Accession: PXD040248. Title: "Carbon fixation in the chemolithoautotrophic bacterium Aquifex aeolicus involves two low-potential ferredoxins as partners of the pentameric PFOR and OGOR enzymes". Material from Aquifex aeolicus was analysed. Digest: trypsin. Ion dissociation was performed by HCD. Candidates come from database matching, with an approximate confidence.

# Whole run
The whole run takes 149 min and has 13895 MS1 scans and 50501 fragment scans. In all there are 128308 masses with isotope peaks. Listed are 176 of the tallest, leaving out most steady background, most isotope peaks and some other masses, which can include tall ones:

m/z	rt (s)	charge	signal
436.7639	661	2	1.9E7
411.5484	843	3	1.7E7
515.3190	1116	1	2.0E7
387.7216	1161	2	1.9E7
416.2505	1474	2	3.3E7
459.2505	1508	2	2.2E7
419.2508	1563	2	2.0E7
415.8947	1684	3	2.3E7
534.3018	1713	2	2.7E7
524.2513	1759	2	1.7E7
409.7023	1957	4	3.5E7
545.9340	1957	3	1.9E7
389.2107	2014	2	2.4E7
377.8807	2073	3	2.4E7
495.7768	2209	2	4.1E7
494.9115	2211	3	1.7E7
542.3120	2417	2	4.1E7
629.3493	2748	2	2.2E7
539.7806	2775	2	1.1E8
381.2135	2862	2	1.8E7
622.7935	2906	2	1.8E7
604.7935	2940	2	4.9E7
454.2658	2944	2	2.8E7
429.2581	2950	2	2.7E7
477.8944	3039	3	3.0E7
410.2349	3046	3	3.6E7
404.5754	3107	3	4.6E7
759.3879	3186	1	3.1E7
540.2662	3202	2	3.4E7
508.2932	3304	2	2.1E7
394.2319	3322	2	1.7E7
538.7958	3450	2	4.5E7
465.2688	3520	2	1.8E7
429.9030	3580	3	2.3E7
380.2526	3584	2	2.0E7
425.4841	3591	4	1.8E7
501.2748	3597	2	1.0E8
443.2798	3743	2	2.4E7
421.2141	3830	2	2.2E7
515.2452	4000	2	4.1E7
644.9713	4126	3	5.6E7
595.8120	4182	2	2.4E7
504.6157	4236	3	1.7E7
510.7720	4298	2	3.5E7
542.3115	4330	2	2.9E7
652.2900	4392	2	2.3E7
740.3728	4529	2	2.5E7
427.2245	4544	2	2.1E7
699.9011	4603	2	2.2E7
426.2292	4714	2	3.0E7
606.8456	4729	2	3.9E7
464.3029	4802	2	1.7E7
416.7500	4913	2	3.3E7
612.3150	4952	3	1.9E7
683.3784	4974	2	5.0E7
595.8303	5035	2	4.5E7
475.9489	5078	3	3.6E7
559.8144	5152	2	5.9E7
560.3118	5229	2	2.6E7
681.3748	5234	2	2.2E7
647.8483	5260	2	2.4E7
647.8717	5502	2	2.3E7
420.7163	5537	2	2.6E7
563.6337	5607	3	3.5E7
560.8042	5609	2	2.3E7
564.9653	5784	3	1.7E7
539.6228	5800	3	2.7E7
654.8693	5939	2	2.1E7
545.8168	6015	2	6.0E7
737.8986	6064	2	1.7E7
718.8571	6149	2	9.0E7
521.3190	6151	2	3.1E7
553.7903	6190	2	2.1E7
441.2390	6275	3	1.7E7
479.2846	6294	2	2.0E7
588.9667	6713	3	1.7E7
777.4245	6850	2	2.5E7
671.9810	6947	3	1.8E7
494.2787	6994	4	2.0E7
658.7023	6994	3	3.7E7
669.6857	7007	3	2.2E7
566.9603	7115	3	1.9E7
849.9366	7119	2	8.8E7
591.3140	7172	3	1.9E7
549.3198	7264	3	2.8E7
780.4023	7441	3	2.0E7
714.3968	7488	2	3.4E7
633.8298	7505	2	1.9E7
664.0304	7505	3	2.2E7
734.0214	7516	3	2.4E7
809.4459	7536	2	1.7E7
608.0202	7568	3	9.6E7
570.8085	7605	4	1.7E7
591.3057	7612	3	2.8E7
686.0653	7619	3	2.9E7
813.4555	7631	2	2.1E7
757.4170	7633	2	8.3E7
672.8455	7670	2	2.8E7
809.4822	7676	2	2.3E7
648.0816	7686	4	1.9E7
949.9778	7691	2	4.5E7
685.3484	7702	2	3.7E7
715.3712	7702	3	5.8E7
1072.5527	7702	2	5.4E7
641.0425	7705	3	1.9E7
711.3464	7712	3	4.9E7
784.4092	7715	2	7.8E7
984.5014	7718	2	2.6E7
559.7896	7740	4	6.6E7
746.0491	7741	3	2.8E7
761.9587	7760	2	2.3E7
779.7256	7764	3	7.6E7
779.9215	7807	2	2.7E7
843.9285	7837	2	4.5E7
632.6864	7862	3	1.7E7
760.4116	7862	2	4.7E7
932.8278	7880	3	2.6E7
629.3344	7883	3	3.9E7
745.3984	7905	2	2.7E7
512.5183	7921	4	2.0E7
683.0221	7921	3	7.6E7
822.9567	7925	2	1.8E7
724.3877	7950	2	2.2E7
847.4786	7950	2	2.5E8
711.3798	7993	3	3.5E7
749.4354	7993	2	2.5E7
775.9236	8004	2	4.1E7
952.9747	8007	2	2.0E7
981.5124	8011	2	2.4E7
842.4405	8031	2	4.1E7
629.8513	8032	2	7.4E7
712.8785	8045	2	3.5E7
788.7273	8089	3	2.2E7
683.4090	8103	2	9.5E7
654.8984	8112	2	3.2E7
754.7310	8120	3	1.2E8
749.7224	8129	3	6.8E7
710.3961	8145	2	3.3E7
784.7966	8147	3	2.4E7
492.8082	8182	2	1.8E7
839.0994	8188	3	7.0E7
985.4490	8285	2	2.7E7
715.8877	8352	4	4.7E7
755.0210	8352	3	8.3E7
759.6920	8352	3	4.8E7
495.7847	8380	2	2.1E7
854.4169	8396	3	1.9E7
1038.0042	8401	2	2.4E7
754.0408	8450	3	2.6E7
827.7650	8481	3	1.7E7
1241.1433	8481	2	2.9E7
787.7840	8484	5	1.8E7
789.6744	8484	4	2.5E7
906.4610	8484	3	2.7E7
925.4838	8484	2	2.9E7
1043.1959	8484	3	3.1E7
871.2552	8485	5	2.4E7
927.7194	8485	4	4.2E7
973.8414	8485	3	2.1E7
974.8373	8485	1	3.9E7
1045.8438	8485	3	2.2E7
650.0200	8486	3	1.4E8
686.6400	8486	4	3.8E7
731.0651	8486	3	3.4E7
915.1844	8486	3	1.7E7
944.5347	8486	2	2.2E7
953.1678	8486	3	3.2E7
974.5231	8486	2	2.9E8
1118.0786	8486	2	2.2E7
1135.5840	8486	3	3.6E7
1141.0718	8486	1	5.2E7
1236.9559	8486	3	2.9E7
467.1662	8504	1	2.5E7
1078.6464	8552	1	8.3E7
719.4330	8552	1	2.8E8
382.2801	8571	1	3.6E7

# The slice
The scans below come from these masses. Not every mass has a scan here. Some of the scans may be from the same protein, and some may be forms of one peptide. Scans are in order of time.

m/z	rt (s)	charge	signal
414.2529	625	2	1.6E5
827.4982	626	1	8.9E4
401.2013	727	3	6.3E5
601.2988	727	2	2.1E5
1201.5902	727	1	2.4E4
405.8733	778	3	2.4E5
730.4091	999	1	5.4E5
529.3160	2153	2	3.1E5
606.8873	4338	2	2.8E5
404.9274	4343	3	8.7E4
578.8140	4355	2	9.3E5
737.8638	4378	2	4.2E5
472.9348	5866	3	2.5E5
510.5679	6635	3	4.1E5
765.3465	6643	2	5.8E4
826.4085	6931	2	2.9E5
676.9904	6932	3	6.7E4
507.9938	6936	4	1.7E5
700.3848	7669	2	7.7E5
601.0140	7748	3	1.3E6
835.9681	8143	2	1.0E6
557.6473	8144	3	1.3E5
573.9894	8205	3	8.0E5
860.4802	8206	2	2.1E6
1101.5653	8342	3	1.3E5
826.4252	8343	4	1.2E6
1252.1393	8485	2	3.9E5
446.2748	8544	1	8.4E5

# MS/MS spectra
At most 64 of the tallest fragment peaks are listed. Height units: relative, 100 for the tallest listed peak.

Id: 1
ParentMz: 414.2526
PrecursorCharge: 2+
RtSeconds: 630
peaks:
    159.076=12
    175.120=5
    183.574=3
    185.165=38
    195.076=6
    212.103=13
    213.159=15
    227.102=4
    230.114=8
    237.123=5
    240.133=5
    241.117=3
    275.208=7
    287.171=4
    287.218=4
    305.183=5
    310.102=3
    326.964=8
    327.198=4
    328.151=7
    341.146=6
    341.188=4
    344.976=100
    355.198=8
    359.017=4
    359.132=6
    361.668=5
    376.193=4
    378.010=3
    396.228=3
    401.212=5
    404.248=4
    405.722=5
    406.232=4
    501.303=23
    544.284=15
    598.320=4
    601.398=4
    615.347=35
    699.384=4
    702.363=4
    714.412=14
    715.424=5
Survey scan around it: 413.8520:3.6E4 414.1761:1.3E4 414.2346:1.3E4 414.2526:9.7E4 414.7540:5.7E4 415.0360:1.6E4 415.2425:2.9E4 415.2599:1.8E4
Identified fragments: a2+ 185.165, b2+ 213.159, y2+ 275.208, b3+ 327.198, internal-NPE 341.146, internal-PEK 355.198, y3+ 404.248, y4+ 501.303, y5-NH3+ 598.320, y5+ 615.347, y6+ 714.412
Interpretation: IVNPEKK, 0.99
From: Quinolinate synthase (nadA, O67730)

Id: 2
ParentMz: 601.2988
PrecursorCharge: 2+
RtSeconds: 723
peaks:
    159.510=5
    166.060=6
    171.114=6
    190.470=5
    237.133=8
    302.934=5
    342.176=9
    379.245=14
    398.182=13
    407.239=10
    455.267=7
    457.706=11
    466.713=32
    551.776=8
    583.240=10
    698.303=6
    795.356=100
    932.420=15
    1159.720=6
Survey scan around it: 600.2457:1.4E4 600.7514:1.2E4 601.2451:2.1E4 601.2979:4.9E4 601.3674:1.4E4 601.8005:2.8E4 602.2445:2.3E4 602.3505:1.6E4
Identified fragments: b2+ 171.114, internal-VH 237.133, a4+ 379.245, y6++ 398.182, b4+ 407.239, y7-H2O++ 457.706, y7++ 466.713, y5+ 698.303, y6+ 795.356, y7+ 932.420
Interpretation: VAVHPEC(+57.02)HPR, 0.90
From: Quinolinate synthase (nadA, O67730)

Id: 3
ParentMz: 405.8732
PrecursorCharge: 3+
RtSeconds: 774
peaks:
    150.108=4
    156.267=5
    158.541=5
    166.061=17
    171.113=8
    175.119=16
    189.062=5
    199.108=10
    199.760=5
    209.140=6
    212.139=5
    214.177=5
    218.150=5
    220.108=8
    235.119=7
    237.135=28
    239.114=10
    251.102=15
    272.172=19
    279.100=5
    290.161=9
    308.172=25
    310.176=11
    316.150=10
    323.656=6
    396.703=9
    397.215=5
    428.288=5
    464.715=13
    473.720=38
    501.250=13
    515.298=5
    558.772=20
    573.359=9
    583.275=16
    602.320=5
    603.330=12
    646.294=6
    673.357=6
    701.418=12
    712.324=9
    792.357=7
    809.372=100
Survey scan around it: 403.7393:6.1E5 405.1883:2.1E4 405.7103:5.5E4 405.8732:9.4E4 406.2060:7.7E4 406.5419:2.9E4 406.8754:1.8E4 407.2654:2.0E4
Against scan 2, this peptide measures about 14.01 Da heavier. Shared peaks include scan 2's b2+. Shifted by that mass, divided by the ion's charge: that scan's y5+ to 712.324, y6+ to 809.372, y7++ to 473.720.
Identified fragments: b2+ 171.113, y1+ 175.119, internal-VH-CO 209.140, internal-HP 235.119, internal-VH 237.135, y2+ 272.172, internal-AVH 308.172, y7+++ 316.150, y7-H2O++ 464.715, y7++ 473.720, y9++ 558.772, y4+ 583.275, y5+ 712.324, y6+ 809.372
Interpretation: VAVHPEC(+71.04)HPR, 0.75
From: Quinolinate synthase (nadA, O67730), if the peptide is right

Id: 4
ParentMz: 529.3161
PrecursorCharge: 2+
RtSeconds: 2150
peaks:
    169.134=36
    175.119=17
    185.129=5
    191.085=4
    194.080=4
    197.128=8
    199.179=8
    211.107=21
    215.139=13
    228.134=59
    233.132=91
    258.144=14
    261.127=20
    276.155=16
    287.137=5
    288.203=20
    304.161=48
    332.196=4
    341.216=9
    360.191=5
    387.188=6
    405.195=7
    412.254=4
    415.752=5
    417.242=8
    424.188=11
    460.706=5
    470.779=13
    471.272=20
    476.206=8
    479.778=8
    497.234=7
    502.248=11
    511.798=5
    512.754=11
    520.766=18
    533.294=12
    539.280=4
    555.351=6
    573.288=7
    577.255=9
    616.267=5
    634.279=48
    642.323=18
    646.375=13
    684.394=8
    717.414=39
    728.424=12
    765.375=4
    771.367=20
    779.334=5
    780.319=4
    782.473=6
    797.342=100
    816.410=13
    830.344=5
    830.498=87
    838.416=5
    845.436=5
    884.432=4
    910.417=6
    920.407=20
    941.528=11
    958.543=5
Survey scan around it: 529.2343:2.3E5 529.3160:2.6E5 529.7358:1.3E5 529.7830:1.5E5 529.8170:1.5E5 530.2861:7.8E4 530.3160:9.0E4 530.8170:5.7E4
Identified fragments: b2-NH3+ 211.107, b2+ 228.134, y2-H2O+ 258.144, y2+ 276.155, b3+ 341.216, y3-H2O+ 387.188, y3+ 405.195, b4+ 412.254, y7++ 415.752, y8-H2O++ 470.779, y8-NH3++ 471.272, y8++ 479.778, y4+ 533.294, y5+ 646.375, y6+ 717.414, b7+ 782.473, y7+ 830.498, y8-NH3+ 941.528, y8+ 958.543
Interpretation: VQLALKEEK, 0.99
From: Quinolinate synthase (nadA, O67730)
Looks chimeric with: M(+15.99)IYGTGDER (2+), giving y1+ 175.119, b2+ 261.127, y2+ 304.161, b3+ 424.188, y4+ 476.206, y5+ 577.255, y6+ 634.279, y7+ 797.342

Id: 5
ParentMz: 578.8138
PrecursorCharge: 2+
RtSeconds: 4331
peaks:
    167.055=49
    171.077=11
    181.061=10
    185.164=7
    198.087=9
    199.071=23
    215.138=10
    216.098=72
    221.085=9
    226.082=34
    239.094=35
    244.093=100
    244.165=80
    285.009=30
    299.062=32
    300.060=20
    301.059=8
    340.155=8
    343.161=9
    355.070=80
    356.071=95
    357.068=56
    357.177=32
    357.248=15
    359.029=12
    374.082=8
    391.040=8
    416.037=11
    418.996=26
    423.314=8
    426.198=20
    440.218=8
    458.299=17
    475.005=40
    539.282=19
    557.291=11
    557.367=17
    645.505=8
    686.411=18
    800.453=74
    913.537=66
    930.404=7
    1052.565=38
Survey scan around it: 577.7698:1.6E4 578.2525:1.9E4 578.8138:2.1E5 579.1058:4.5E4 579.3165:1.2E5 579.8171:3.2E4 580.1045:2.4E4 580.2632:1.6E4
Identified fragments: internal-TL 215.138, a2+ 216.098, b2-H2O+ 226.082, b2+ 244.093, y2+ 244.165, b3-NH3+ 340.155, internal-NEV 343.161, b3+ 357.177, y3+ 357.248, y4+ 458.299, y5+ 557.367, y6+ 686.411, y7+ 800.453, y8+ 913.537
Interpretation: NEINEVTLPK, 0.99
From: Quinolinate synthase (nadA, O67730)

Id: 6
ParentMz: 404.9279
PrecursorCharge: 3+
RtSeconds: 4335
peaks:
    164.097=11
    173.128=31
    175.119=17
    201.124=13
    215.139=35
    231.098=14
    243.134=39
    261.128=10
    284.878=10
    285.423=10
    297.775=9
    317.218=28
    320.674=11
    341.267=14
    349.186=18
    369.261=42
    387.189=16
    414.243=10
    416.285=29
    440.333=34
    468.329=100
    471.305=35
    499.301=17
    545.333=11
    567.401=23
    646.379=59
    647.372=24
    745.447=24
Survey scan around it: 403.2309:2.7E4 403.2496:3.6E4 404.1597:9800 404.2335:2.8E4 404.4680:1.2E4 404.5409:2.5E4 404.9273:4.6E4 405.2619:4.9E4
Identified fragments: internal-VT-CO 173.128, internal-VT 201.124, internal-TE 231.098, y3+ 317.218, a3+ 341.267, b3+ 369.261, internal-TEVG 387.189, y8-NH3++ 414.243, y4+ 416.285, a4+ 440.333, b4+ 468.329, y5+ 545.333, b5+ 567.401, y6+ 646.379, y7+ 745.447
Interpretation: RVIVVTEVGLK, 0.99
From: Quinolinate synthase (nadA, O67730)

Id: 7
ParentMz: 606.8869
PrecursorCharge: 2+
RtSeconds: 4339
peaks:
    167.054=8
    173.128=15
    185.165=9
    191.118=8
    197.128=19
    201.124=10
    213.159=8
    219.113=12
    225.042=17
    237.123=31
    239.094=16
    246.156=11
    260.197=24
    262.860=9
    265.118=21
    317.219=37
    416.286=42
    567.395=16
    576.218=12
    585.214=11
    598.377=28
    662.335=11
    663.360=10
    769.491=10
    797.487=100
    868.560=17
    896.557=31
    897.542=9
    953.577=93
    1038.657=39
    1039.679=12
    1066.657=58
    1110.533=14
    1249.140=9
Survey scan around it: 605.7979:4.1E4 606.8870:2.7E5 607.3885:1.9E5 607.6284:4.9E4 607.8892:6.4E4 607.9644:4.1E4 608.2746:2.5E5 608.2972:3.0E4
Same neutral mass as scan 6, at another charge and at about the same time. Recurring here: scan 6's b5+, y3+ and y4+.
Identified fragments: internal-VT-CO 173.128, internal-VI-CO 185.165, internal-VT 201.124, internal-VI 213.159, y2+ 260.197, y3+ 317.219, y4+ 416.286, b5+ 567.395, parent-NH3++ 598.377, a7+ 769.491, b7+ 797.487, a8+ 868.560, b8+ 896.557, b9+ 953.577, y10-H2O+ 1038.657, b10+ 1066.657
Interpretation: RVIVVTEVGLK, 0.99
From: Quinolinate synthase (nadA, O67730)

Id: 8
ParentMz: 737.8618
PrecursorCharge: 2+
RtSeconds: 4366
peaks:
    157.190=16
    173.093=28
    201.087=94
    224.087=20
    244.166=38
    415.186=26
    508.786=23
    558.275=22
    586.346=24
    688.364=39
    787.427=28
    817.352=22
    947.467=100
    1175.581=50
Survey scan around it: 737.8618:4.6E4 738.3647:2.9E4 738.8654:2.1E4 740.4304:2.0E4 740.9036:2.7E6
Identified fragments: a2+ 173.093, b2+ 201.087, y2+ 244.166, b4+ 415.186, y7+ 688.364, y8+ 787.427, y9+ 947.467, y11+ 1175.581
Interpretation: AEVDIC(+57.02)VTSANAPK, 0.99
From: Quinolinate synthase (nadA, O67730)

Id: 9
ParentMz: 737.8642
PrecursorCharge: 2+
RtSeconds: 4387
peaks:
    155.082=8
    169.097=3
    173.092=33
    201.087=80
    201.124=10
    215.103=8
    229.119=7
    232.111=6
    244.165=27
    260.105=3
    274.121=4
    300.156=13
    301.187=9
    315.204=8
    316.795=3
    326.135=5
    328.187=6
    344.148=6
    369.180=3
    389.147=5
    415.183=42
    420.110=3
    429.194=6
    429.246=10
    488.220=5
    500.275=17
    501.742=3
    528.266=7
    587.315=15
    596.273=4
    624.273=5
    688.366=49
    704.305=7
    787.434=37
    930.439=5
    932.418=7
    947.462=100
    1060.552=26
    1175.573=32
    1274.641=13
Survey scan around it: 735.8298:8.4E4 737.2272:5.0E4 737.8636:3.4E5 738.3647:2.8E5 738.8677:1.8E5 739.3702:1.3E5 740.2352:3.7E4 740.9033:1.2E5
Same precursor as scan 8 and at about the same time. Recurring here: scan 8's b2+, b4+, y2+, y7+, y8+, y9+ and y11+.
Identified fragments: internal-AP 169.097, a2+ 173.092, b2+ 201.087, internal-VT 201.124, internal-VD 215.103, internal-EV 229.119, internal-C(+57.02)V-CO 232.111, y2+ 244.165, internal-C(+57.02)V 260.105, internal-IC(+57.02) 274.121, b3+ 300.156, y3+ 315.204, internal-EVD-H2O 326.135, internal-VDI 328.187, internal-EVD 344.148, internal-DIC(+57.02) 389.147, b4+ 415.183, y4+ 429.246, internal-VDIC(+57.02) 488.220, a5+ 500.275, b5+ 528.266, y6+ 587.315, y7+ 688.366, y8+ 787.434, y9-NH3+ 930.439, y9+ 947.462, y10+ 1060.552, y11+ 1175.573, y12+ 1274.641
Interpretation: AEVDIC(+57.02)VTSANAPK, 0.99
From: Quinolinate synthase (nadA, O67730)

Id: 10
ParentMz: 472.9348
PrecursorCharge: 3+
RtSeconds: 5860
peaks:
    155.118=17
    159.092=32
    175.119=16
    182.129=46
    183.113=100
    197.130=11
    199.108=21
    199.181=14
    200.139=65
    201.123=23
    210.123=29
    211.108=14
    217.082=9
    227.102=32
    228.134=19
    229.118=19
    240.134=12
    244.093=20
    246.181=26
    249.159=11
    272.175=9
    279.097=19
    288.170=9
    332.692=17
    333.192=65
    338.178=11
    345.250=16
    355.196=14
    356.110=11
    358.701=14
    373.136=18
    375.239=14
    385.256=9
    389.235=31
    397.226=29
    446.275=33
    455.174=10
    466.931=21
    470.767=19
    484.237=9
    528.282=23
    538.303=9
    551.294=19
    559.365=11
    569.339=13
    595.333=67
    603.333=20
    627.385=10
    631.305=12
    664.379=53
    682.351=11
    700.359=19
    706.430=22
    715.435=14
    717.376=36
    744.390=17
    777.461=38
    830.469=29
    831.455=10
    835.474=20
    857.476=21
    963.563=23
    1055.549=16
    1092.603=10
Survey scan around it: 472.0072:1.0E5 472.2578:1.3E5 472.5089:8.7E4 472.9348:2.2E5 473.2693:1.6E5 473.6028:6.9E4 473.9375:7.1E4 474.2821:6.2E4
Identified fragments: imm W 159.092, a2+ 200.139, b2-H2O+ 210.123, b2-NH3+ 211.108, b2+ 228.134, y2+ 333.192, internal-PEK 355.196, y9+++ 397.226, y3+ 446.275, parent-H2O+++ 466.931, internal-PEKE 484.237, y4+ 559.365, y9++ 595.333, internal-PEKEF 631.305, y5+ 706.430, internal-PEKEFI 744.390, y6+ 835.474, y7+ 963.563, y8+ 1092.603
Interpretation: QVPEKEFIIWK, 0.99
From: Quinolinate synthase (nadA, O67730)
Looks chimeric with: KGHEVLLYDINEEVVK (4+), giving y2+ 246.181, y3+ 345.250, b5+ 551.294, y5+ 603.333, b6+ 664.379, y6+ 717.376, b7+ 777.461, b9+ 1055.549

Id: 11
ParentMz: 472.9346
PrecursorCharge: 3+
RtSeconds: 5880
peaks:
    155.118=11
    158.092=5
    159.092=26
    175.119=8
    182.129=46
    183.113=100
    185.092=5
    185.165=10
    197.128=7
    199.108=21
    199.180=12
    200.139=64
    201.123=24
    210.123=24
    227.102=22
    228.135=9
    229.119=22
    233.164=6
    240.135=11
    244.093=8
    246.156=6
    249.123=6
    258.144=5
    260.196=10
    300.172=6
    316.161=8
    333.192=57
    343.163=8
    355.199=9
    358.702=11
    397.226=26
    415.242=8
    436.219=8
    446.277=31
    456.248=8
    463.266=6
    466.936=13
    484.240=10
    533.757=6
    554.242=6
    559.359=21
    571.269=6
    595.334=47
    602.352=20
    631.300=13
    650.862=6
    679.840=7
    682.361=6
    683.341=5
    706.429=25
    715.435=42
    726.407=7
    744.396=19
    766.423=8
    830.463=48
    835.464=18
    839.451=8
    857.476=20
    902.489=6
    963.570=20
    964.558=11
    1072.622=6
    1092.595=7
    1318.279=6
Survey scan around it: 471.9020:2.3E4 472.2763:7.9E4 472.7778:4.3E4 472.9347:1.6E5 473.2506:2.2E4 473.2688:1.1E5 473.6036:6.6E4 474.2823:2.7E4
Same precursor as scan 10 and at about the same time. Shared peaks include scan 10's y3+, y4+, y5+, y6+, y7+, y8+, y9++ and y9+++.
Identified fragments: imm W 159.092, a2+ 200.139, b2-H2O+ 210.123, b2+ 228.135, y2-NH3+ 316.161, y2+ 333.192, internal-PEK 355.199, y9+++ 397.226, b4-H2O+ 436.219, y3+ 446.277, parent-H2O+++ 466.936, internal-PEKE 484.240, y4+ 559.359, y9++ 595.334, y5+ 706.429, internal-PEKEFI 744.396, y6+ 835.464, y7+ 963.570, y8+ 1092.595
Interpretation: QVPEKEFIIWK, 0.99
From: Quinolinate synthase (nadA, O67730)

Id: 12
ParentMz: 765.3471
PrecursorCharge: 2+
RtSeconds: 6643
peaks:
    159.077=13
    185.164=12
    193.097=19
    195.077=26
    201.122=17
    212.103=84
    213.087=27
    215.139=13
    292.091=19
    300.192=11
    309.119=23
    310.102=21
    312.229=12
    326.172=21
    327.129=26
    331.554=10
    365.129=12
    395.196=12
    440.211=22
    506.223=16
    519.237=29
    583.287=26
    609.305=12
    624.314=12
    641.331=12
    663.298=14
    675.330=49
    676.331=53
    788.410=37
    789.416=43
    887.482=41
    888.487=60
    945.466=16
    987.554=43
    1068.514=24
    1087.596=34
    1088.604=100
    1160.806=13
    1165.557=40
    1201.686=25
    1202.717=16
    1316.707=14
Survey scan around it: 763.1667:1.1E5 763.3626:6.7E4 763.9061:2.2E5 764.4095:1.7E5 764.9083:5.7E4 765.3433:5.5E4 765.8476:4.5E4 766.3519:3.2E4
Identified fragments: b3+ 365.129, y9++ 583.287, y10++ 663.298, y8+ 1068.514, y9+ 1165.557
Interpretation: GFC(+57.02)PPHFEFTYK, 0.90
From: Quinolinate synthase (nadA, O67730)
Looks chimeric with: NPDITVVLGVNEEK (2+), giving b2+ 212.103, b3+ 327.129, b4+ 440.211, y4+ 519.237, y6+ 675.330, y7+ 788.410, y8+ 887.482, y10+ 1087.596

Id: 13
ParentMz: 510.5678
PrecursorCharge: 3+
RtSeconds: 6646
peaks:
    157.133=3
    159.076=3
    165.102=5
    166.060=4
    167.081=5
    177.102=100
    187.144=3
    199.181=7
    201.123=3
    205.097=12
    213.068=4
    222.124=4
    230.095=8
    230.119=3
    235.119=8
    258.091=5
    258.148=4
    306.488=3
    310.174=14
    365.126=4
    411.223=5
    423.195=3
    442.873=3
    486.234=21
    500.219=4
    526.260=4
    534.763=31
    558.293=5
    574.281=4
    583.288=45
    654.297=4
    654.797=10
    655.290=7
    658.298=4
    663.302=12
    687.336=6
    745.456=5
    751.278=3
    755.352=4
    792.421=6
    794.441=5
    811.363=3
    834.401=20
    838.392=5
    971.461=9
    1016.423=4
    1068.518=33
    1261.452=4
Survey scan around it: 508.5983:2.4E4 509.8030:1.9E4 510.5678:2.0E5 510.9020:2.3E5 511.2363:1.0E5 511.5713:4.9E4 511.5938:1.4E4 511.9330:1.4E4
Same neutral mass as scan 12, at another charge and at about the same time. Shared peaks include scan 12's b3+, y8+, y9++ and y10++.
Identified fragments: a2+ 177.102, b2+ 205.097, internal-C(+57.02)P-CO 230.095, internal-PH 235.119, internal-C(+57.02)P 258.091, y2+ 310.174, b3+ 365.126, y3+ 411.223, y7++ 486.234, y8++ 534.763, y4+ 558.293, y9-H2O++ 574.281, y9++ 583.288, y10-H2O++ 654.297, y10-NH3++ 654.797, internal-PHFEF 658.298, y10++ 663.302, y5+ 687.336, internal-PPHFEF 755.352, y6+ 834.401, y7+ 971.461, y8+ 1068.518
Interpretation: GFC(+57.02)PPHFEFTYK, 0.99
From: Quinolinate synthase (nadA, O67730)

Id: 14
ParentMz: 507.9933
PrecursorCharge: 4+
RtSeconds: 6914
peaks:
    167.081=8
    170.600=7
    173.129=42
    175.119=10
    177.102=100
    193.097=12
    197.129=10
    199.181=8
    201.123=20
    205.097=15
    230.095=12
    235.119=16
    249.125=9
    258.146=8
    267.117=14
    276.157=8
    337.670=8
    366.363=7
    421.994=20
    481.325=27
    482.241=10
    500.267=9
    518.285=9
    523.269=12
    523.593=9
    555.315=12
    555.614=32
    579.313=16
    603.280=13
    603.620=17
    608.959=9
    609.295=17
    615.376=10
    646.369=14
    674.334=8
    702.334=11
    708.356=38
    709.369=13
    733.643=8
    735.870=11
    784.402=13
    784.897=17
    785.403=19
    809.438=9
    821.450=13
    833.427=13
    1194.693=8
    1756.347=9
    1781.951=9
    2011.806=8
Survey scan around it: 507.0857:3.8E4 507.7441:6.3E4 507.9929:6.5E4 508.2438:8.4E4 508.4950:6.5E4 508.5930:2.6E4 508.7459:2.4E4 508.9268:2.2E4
Against scan 13, this peptide measures about 499.26 Da heavier. Recurring here: scan 13's b2+. Shifted by that mass, divided by the ion's charge: scan 13's y2+ to 809.438 (y6+ here), y7++ to 735.870 (y11++ here), y8++ to 784.402 (y12++ here).
Identified fragments: a2+ 177.102, b2+ 205.097, y2-H2O+ 258.146, y2+ 276.157, y4-H2O+ 500.267, y4+ 518.285, y12+++ 523.269, y13+++ 555.614, y14+++ 608.959, y14+++ iso1 609.295, y5+ 646.369, y11++ 735.870, y12++ 784.402, y6+ 809.438
Interpretation: GFC(+57.02)PPHFEFTYKELEK, 0.99
From: Quinolinate synthase (nadA, O67730)

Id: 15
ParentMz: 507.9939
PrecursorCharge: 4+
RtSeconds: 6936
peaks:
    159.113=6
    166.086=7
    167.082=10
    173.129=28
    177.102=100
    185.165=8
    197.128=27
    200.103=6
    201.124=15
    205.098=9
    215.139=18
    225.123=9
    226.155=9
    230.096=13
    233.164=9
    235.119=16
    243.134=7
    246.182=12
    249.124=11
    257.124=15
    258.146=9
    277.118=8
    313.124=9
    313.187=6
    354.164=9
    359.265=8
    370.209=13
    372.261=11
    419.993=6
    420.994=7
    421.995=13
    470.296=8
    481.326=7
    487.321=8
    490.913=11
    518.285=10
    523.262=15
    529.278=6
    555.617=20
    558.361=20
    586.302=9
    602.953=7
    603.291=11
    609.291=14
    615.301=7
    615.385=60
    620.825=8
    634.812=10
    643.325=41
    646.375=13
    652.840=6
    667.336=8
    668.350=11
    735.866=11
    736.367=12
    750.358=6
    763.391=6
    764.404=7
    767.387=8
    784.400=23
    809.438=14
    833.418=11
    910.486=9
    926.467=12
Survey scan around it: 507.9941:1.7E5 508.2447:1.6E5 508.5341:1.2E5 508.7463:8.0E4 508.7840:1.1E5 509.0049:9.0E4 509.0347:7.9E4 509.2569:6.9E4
Same precursor as scan 14 and at about the same time. The peaks in common include that scan's b2+, y4+, y5+, y6+, y11++, y12++, y12+++ and y13+++.
Identified fragments: a2+ 177.102, b2+ 205.098, y2-H2O+ 258.146, y11+++ 490.913, y4+ 518.285, y12+++ 523.262, y8++ 529.278, y13+++ 555.617, y5+ 646.375, y10++ 667.336, y11++ 735.866, y11++ iso1 736.367, y12++ 784.400, y6+ 809.438, y7+ 910.486
Interpretation: GFC(+57.02)PPHFEFTYKELEK, 0.99
From: Quinolinate synthase (nadA, O67730)

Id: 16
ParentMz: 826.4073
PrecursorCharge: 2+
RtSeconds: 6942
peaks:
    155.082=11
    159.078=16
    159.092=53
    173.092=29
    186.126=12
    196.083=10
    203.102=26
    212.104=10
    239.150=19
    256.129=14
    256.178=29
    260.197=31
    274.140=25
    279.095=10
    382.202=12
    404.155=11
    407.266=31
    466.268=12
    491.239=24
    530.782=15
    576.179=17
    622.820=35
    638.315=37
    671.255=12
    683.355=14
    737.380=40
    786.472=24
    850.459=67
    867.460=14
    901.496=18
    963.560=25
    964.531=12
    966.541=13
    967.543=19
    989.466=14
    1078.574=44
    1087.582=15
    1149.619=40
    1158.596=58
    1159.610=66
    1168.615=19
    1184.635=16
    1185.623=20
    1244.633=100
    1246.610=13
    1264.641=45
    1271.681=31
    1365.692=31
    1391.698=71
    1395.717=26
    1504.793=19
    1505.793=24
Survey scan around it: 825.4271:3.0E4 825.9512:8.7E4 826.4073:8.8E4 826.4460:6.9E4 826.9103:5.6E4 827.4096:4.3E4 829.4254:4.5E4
Identified fragments: b2+ 159.078, y4+ 491.239, y9-H2O++ 530.782, y5+ 638.315, b7-H2O+ 671.255, y12++ 683.355, y6+ 737.380, y7+ 850.459, y8+ 963.560, y9+ 1078.574, y10+ 1149.619, y11-H2O+ 1246.610, y11+ 1264.641, y12+ 1365.692
Interpretation: ASQTDADIIVFC(+57.02)GVR, 0.99
From: Quinolinate synthase (nadA, O67730)
Looks chimeric with: VRPGVEQTVYDFIK (2+), giving b2+ 256.178, y2+ 260.197, y3+ 407.266, b9+ 966.541, b11+ 1244.633, b12+ 1391.698, y12+ 1395.717, b13+ 1504.793

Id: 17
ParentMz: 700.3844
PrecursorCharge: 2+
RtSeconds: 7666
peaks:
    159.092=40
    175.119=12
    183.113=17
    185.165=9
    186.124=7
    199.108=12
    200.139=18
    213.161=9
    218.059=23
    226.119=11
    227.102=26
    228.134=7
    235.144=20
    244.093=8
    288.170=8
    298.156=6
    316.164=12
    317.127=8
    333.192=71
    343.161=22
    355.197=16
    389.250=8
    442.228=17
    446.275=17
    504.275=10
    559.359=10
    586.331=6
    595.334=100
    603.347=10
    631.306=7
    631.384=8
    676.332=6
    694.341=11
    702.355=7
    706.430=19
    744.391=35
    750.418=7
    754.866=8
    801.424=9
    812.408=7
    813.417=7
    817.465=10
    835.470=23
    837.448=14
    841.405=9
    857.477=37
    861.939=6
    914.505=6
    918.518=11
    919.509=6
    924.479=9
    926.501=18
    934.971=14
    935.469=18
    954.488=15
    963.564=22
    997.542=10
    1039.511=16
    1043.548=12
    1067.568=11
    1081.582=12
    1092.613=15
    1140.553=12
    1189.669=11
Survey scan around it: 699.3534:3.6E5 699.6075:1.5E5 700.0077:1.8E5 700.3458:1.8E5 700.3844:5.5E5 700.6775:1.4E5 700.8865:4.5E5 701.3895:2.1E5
Relative to scan 11, the neutral mass is about 17.03 Da lighter. Recurring here: that scan's y2+, y3+, y4+, y5+, y6+, y7+, y8+ and y9++.
Identified fragments: imm W 159.092, a2+ 183.113, internal-PE-CO 199.108, internal-PE 227.102, y2-NH3+ 316.164, y2+ 333.192, internal-PEK 355.197, y3+ 446.275, y4+ 559.359, y9-H2O++ 586.331, y9++ 595.334, internal-PEKEF 631.306, b6-H2O+ 676.332, b6+ 694.341, y5+ 706.430, internal-PEKEFI 744.391, a7+ 813.417, y6-H2O+ 817.465, y6+ 835.470, b7+ 841.405, a8+ 926.501, b8+ 954.488, y7+ 963.564, b9+ 1067.568, y8+ 1092.613, y9+ 1189.669
Interpretation: (-17.03)-QVPEKEFIIWK, 0.99
From: Quinolinate synthase (nadA, O67730)

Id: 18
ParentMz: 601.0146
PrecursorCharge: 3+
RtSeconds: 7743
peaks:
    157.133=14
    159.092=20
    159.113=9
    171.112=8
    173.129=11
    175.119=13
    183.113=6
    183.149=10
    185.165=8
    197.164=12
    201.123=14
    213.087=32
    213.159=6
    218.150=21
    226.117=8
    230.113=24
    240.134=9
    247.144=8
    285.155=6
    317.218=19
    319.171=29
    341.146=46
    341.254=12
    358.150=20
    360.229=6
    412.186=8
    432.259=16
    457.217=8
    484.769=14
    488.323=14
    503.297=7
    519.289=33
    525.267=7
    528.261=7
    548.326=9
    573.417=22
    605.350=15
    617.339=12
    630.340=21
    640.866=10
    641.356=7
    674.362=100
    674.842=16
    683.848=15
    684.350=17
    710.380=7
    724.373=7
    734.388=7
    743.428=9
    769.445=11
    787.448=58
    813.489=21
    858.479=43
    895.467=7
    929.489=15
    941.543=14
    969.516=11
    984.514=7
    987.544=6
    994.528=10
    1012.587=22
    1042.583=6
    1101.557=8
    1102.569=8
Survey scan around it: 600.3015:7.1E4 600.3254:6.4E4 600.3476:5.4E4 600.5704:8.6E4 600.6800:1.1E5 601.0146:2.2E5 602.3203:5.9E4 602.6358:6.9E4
Identified fragments: imm W 159.092, y3++ 159.113, internal-LG 171.112, internal-IV-CO 185.165, y2-NH3+ 201.123, internal-PD 213.087, internal-IV 213.159, y2+ 218.150, internal-VF 247.144, internal-LGN 285.155, y3+ 317.218, internal-PDQ 341.146, b3+ 341.254, internal-GNW 358.150, internal-IVF 360.229, internal-GNWV 457.217, b4+ 488.323, y4+ 503.297, internal-PDQAL 525.267, y5+ 617.339, y6+ 674.362, y7+ 787.448, b7+ 813.489, y8+ 858.479, b8+ 941.543, y9-NH3+ 969.516, b9+ 1012.587
Interpretation: KIVFLPDQALGNWVAK isolated at M+2, 0.99
From: Quinolinate synthase (nadA, O67730)

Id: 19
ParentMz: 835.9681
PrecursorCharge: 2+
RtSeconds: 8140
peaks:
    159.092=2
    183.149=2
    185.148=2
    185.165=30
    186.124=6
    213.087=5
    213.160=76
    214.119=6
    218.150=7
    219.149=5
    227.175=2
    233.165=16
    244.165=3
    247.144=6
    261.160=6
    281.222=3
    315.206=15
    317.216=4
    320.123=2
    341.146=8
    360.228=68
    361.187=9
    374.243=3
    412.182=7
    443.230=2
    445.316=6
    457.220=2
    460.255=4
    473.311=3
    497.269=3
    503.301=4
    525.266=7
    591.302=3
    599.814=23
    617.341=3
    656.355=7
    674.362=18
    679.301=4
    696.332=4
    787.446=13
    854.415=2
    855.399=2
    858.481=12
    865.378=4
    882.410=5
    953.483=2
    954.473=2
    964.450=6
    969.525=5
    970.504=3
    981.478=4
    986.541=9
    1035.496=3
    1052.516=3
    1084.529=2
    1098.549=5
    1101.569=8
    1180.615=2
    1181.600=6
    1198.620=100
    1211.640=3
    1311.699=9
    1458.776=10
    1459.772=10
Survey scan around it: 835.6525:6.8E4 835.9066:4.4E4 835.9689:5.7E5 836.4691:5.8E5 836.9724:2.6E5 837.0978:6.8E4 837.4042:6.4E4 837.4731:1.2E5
Identified fragments: imm W 159.092, a2+ 185.165, internal-PD 213.087, b2+ 213.160, y2+ 218.150, internal-VF-CO 219.149, internal-FL-CO 233.165, internal-VF 247.144, internal-FL 261.160, y3+ 317.216, internal-PDQ 341.146, b3+ 360.228, internal-PDQA 412.182, a4+ 445.316, internal-GNWV 457.220, b4+ 473.311, y4+ 503.301, internal-PDQAL 525.266, y11-NH3++ 591.302, y11++ 599.814, y5+ 617.341, y12++ 656.355, y6+ 674.362, y7+ 787.446, y8+ 858.481, y9+ 986.541, y10+ 1101.569, y11-H2O+ 1180.615, y11-NH3+ 1181.600, y11+ 1198.620, y12+ 1311.699, y13+ 1458.776, y13+ iso1 1459.772
Interpretation: IVFLPDQALGNWVAK, 0.99
From: Quinolinate synthase (nadA, O67730)

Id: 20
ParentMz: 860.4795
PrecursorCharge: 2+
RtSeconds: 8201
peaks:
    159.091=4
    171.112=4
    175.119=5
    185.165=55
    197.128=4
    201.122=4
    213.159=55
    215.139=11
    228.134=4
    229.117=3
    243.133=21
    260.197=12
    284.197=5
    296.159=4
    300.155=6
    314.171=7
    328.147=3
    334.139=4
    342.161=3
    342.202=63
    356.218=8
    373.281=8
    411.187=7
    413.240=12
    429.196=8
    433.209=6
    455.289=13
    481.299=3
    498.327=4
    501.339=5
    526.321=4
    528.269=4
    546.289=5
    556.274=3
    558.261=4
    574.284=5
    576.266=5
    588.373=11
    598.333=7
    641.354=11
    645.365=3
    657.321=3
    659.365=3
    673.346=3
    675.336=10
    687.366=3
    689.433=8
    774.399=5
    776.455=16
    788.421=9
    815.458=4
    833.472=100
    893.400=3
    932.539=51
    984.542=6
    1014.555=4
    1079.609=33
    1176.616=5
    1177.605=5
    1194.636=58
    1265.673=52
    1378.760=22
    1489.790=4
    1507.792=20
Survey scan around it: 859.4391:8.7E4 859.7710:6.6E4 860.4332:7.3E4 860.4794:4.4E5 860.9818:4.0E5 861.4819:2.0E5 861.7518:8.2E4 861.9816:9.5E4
Identified fragments: a2+ 185.165, b2+ 213.159, internal-IE-CO 215.139, internal-IE 243.133, y2+ 260.197, internal-ELA-H2O 296.159, internal-LAD 300.155, internal-ELA 314.171, internal-ADF 334.139, b3+ 342.202, internal-IEL 356.218, y3+ 373.281, internal-ELAD 429.196, internal-ADFV 433.209, b4+ 455.289, a5+ 498.327, y4+ 501.339, b5+ 526.321, y5+ 588.373, b6+ 641.354, y7+ 776.455, b7+ 788.421, y8-H2O+ 815.458, y8+ 833.472, y9+ 932.539, y10+ 1079.609, y11-H2O+ 1176.616, y11-NH3+ 1177.605, y11+ 1194.636, y12+ 1265.673, y13+ 1378.760, y14-H2O+ 1489.790, y14+ 1507.792
Interpretation: VIELADFVGSTSQILK, 0.99
From: Quinolinate synthase (nadA, O67730)

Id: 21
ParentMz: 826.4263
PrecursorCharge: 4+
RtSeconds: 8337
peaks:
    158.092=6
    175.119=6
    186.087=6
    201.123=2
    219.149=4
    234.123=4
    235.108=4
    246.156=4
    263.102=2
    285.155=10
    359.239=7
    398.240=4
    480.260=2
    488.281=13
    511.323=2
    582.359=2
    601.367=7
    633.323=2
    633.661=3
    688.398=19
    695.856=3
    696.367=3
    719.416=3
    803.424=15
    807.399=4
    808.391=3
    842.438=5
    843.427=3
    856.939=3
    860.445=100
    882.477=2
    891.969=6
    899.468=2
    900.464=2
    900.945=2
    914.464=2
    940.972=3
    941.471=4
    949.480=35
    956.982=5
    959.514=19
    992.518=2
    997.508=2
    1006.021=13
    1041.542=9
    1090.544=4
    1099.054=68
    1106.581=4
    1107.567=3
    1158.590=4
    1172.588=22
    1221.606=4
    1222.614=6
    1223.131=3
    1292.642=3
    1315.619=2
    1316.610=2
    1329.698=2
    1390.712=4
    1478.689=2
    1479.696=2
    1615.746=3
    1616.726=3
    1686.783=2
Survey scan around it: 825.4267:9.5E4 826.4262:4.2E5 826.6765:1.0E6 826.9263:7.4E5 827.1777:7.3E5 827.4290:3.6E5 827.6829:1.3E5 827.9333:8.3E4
Identified fragments: a2+ 158.092, y1+ 175.119, b2+ 186.087, internal-SL 201.123, internal-DF-CO 235.108, y2+ 246.156, internal-DF 263.102, b3+ 285.155, y3+ 359.239, b4+ 398.240, y9++ 480.260, y4+ 488.281, b5+ 511.323, b6+ 582.359, y5+ 601.367, b16+++ 633.323, b16+++ iso1 633.661, y6+ 688.398, b7+ 719.416, y7+ 803.424, y8-H2O+ 842.438, y8-NH3+ 843.427, y8+ 860.445, b8+ 882.477, b15++ 891.969, b16-NH3++ 940.972, b16-NH3++ iso1 941.471, b16++ 949.480, y9+ 959.514, b17-NH3++ 997.508, b17++ 1006.021, b18++ 1041.542, b19-NH3++ 1090.544, b19++ 1099.054, y10+ 1106.581, b20++ 1172.588, y11+ 1221.606, y11+ iso1 1222.614, y12+ 1292.642, b11+ 1329.698
Interpretation: NAVILAHYYQRPEVQDIADFVGDSLELAR, 0.99
From: Quinolinate synthase (nadA, O67730)

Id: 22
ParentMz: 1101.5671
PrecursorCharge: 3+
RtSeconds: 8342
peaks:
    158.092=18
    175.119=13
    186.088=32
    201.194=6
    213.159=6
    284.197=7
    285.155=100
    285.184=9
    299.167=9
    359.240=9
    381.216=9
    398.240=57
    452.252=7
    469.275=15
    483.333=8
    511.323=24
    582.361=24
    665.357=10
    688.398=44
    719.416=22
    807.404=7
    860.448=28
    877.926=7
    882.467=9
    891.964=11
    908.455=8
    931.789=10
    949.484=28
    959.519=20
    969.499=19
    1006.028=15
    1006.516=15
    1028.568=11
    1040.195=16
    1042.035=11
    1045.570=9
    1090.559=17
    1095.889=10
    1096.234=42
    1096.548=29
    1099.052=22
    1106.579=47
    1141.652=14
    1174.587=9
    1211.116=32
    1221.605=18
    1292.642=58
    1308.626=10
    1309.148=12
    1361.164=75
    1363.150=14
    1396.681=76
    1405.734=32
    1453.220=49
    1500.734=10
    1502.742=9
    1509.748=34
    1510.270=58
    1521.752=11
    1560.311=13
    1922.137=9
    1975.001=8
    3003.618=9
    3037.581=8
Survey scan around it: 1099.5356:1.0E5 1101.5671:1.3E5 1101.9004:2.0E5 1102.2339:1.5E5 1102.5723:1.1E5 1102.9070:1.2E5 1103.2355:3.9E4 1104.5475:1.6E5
Same neutral mass as scan 21, in a different charge state and at about the same time. Shared peaks include that scan's y1+, y3+, y6+, y8+, y9+, y10+, y11+ and y12+.
Identified fragments: a2+ 158.092, y1+ 175.119, b2+ 186.088, internal-VI 213.159, internal-AVI 284.197, b3+ 285.155, y3+ 359.240, b4-NH3+ 381.216, b4+ 398.240, b5+ 511.323, b6+ 582.361, b11++ 665.357, y6+ 688.398, b7+ 719.416, y8+ 860.448, b8+ 882.467, b15++ 891.964, b16++ 949.484, y9+ 959.519, b17++ 1006.028, parent-NH3+++ 1095.889, b19++ 1099.052, y10+ 1106.579, y21++ 1211.116, y11+ 1221.605, y12+ 1292.642, y23++ 1361.164, y24++ 1396.681, y13+ 1405.734, y25++ 1453.220, y14-H2O+ 1502.742, y26++ 1509.748
Interpretation: NAVILAHYYQRPEVQDIADFVGDSLELAR, 0.99
From: Quinolinate synthase (nadA, O67730)

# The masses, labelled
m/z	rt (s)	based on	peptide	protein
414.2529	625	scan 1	IVNPEKK	nadA
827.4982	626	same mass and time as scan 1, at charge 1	IVNPEKK	nadA
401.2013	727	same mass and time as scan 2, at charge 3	VAVHPEC(+57.02)HPR	nadA
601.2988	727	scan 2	VAVHPEC(+57.02)HPR	nadA
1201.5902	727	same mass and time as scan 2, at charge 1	VAVHPEC(+57.02)HPR	nadA
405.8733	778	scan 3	VAVHPEC(+71.04)HPR (uncertain)	nadA, if the peptide is right
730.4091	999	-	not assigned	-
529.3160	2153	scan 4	VQLALKEEK	nadA
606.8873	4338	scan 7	RVIVVTEVGLK	nadA
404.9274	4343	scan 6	RVIVVTEVGLK	nadA
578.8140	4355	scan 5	NEINEVTLPK	nadA
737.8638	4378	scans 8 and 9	AEVDIC(+57.02)VTSANAPK	nadA
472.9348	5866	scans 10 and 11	QVPEKEFIIWK	nadA
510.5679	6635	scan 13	GFC(+57.02)PPHFEFTYK	nadA
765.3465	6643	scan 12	GFC(+57.02)PPHFEFTYK	nadA
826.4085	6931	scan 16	ASQTDADIIVFC(+57.02)GVR	nadA
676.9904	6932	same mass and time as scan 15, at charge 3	GFC(+57.02)PPHFEFTYKELEK	nadA
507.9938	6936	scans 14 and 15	GFC(+57.02)PPHFEFTYKELEK	nadA
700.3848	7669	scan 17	(-17.03)-QVPEKEFIIWK	nadA
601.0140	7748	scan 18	KIVFLPDQALGNWVAK isolated at M+2	nadA
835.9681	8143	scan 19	IVFLPDQALGNWVAK	nadA
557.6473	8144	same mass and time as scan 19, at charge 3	IVFLPDQALGNWVAK	nadA
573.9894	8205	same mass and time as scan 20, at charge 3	VIELADFVGSTSQILK	nadA
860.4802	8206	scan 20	VIELADFVGSTSQILK	nadA
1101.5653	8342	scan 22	NAVILAHYYQRPEVQDIADFVGDSLELAR	nadA
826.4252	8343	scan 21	NAVILAHYYQRPEVQDIADFVGDSLELAR	nadA
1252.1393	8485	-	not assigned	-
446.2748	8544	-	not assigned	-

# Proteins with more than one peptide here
- Scans 1, 2, 4, 5, 6, 7, 8, 9, 10, 11, 12, 13, 14, 15, 16, 17, 18, 19, 20, 21 and 22: 14 peptides of Quinolinate synthase (nadA, O67730). These scans cover residues 2-10, 32-60, 62-76, 84-90, 135-148, 157-199, 209-234, 243-253 and 296-305 of its 322 residues. Scan 3 may belong here too.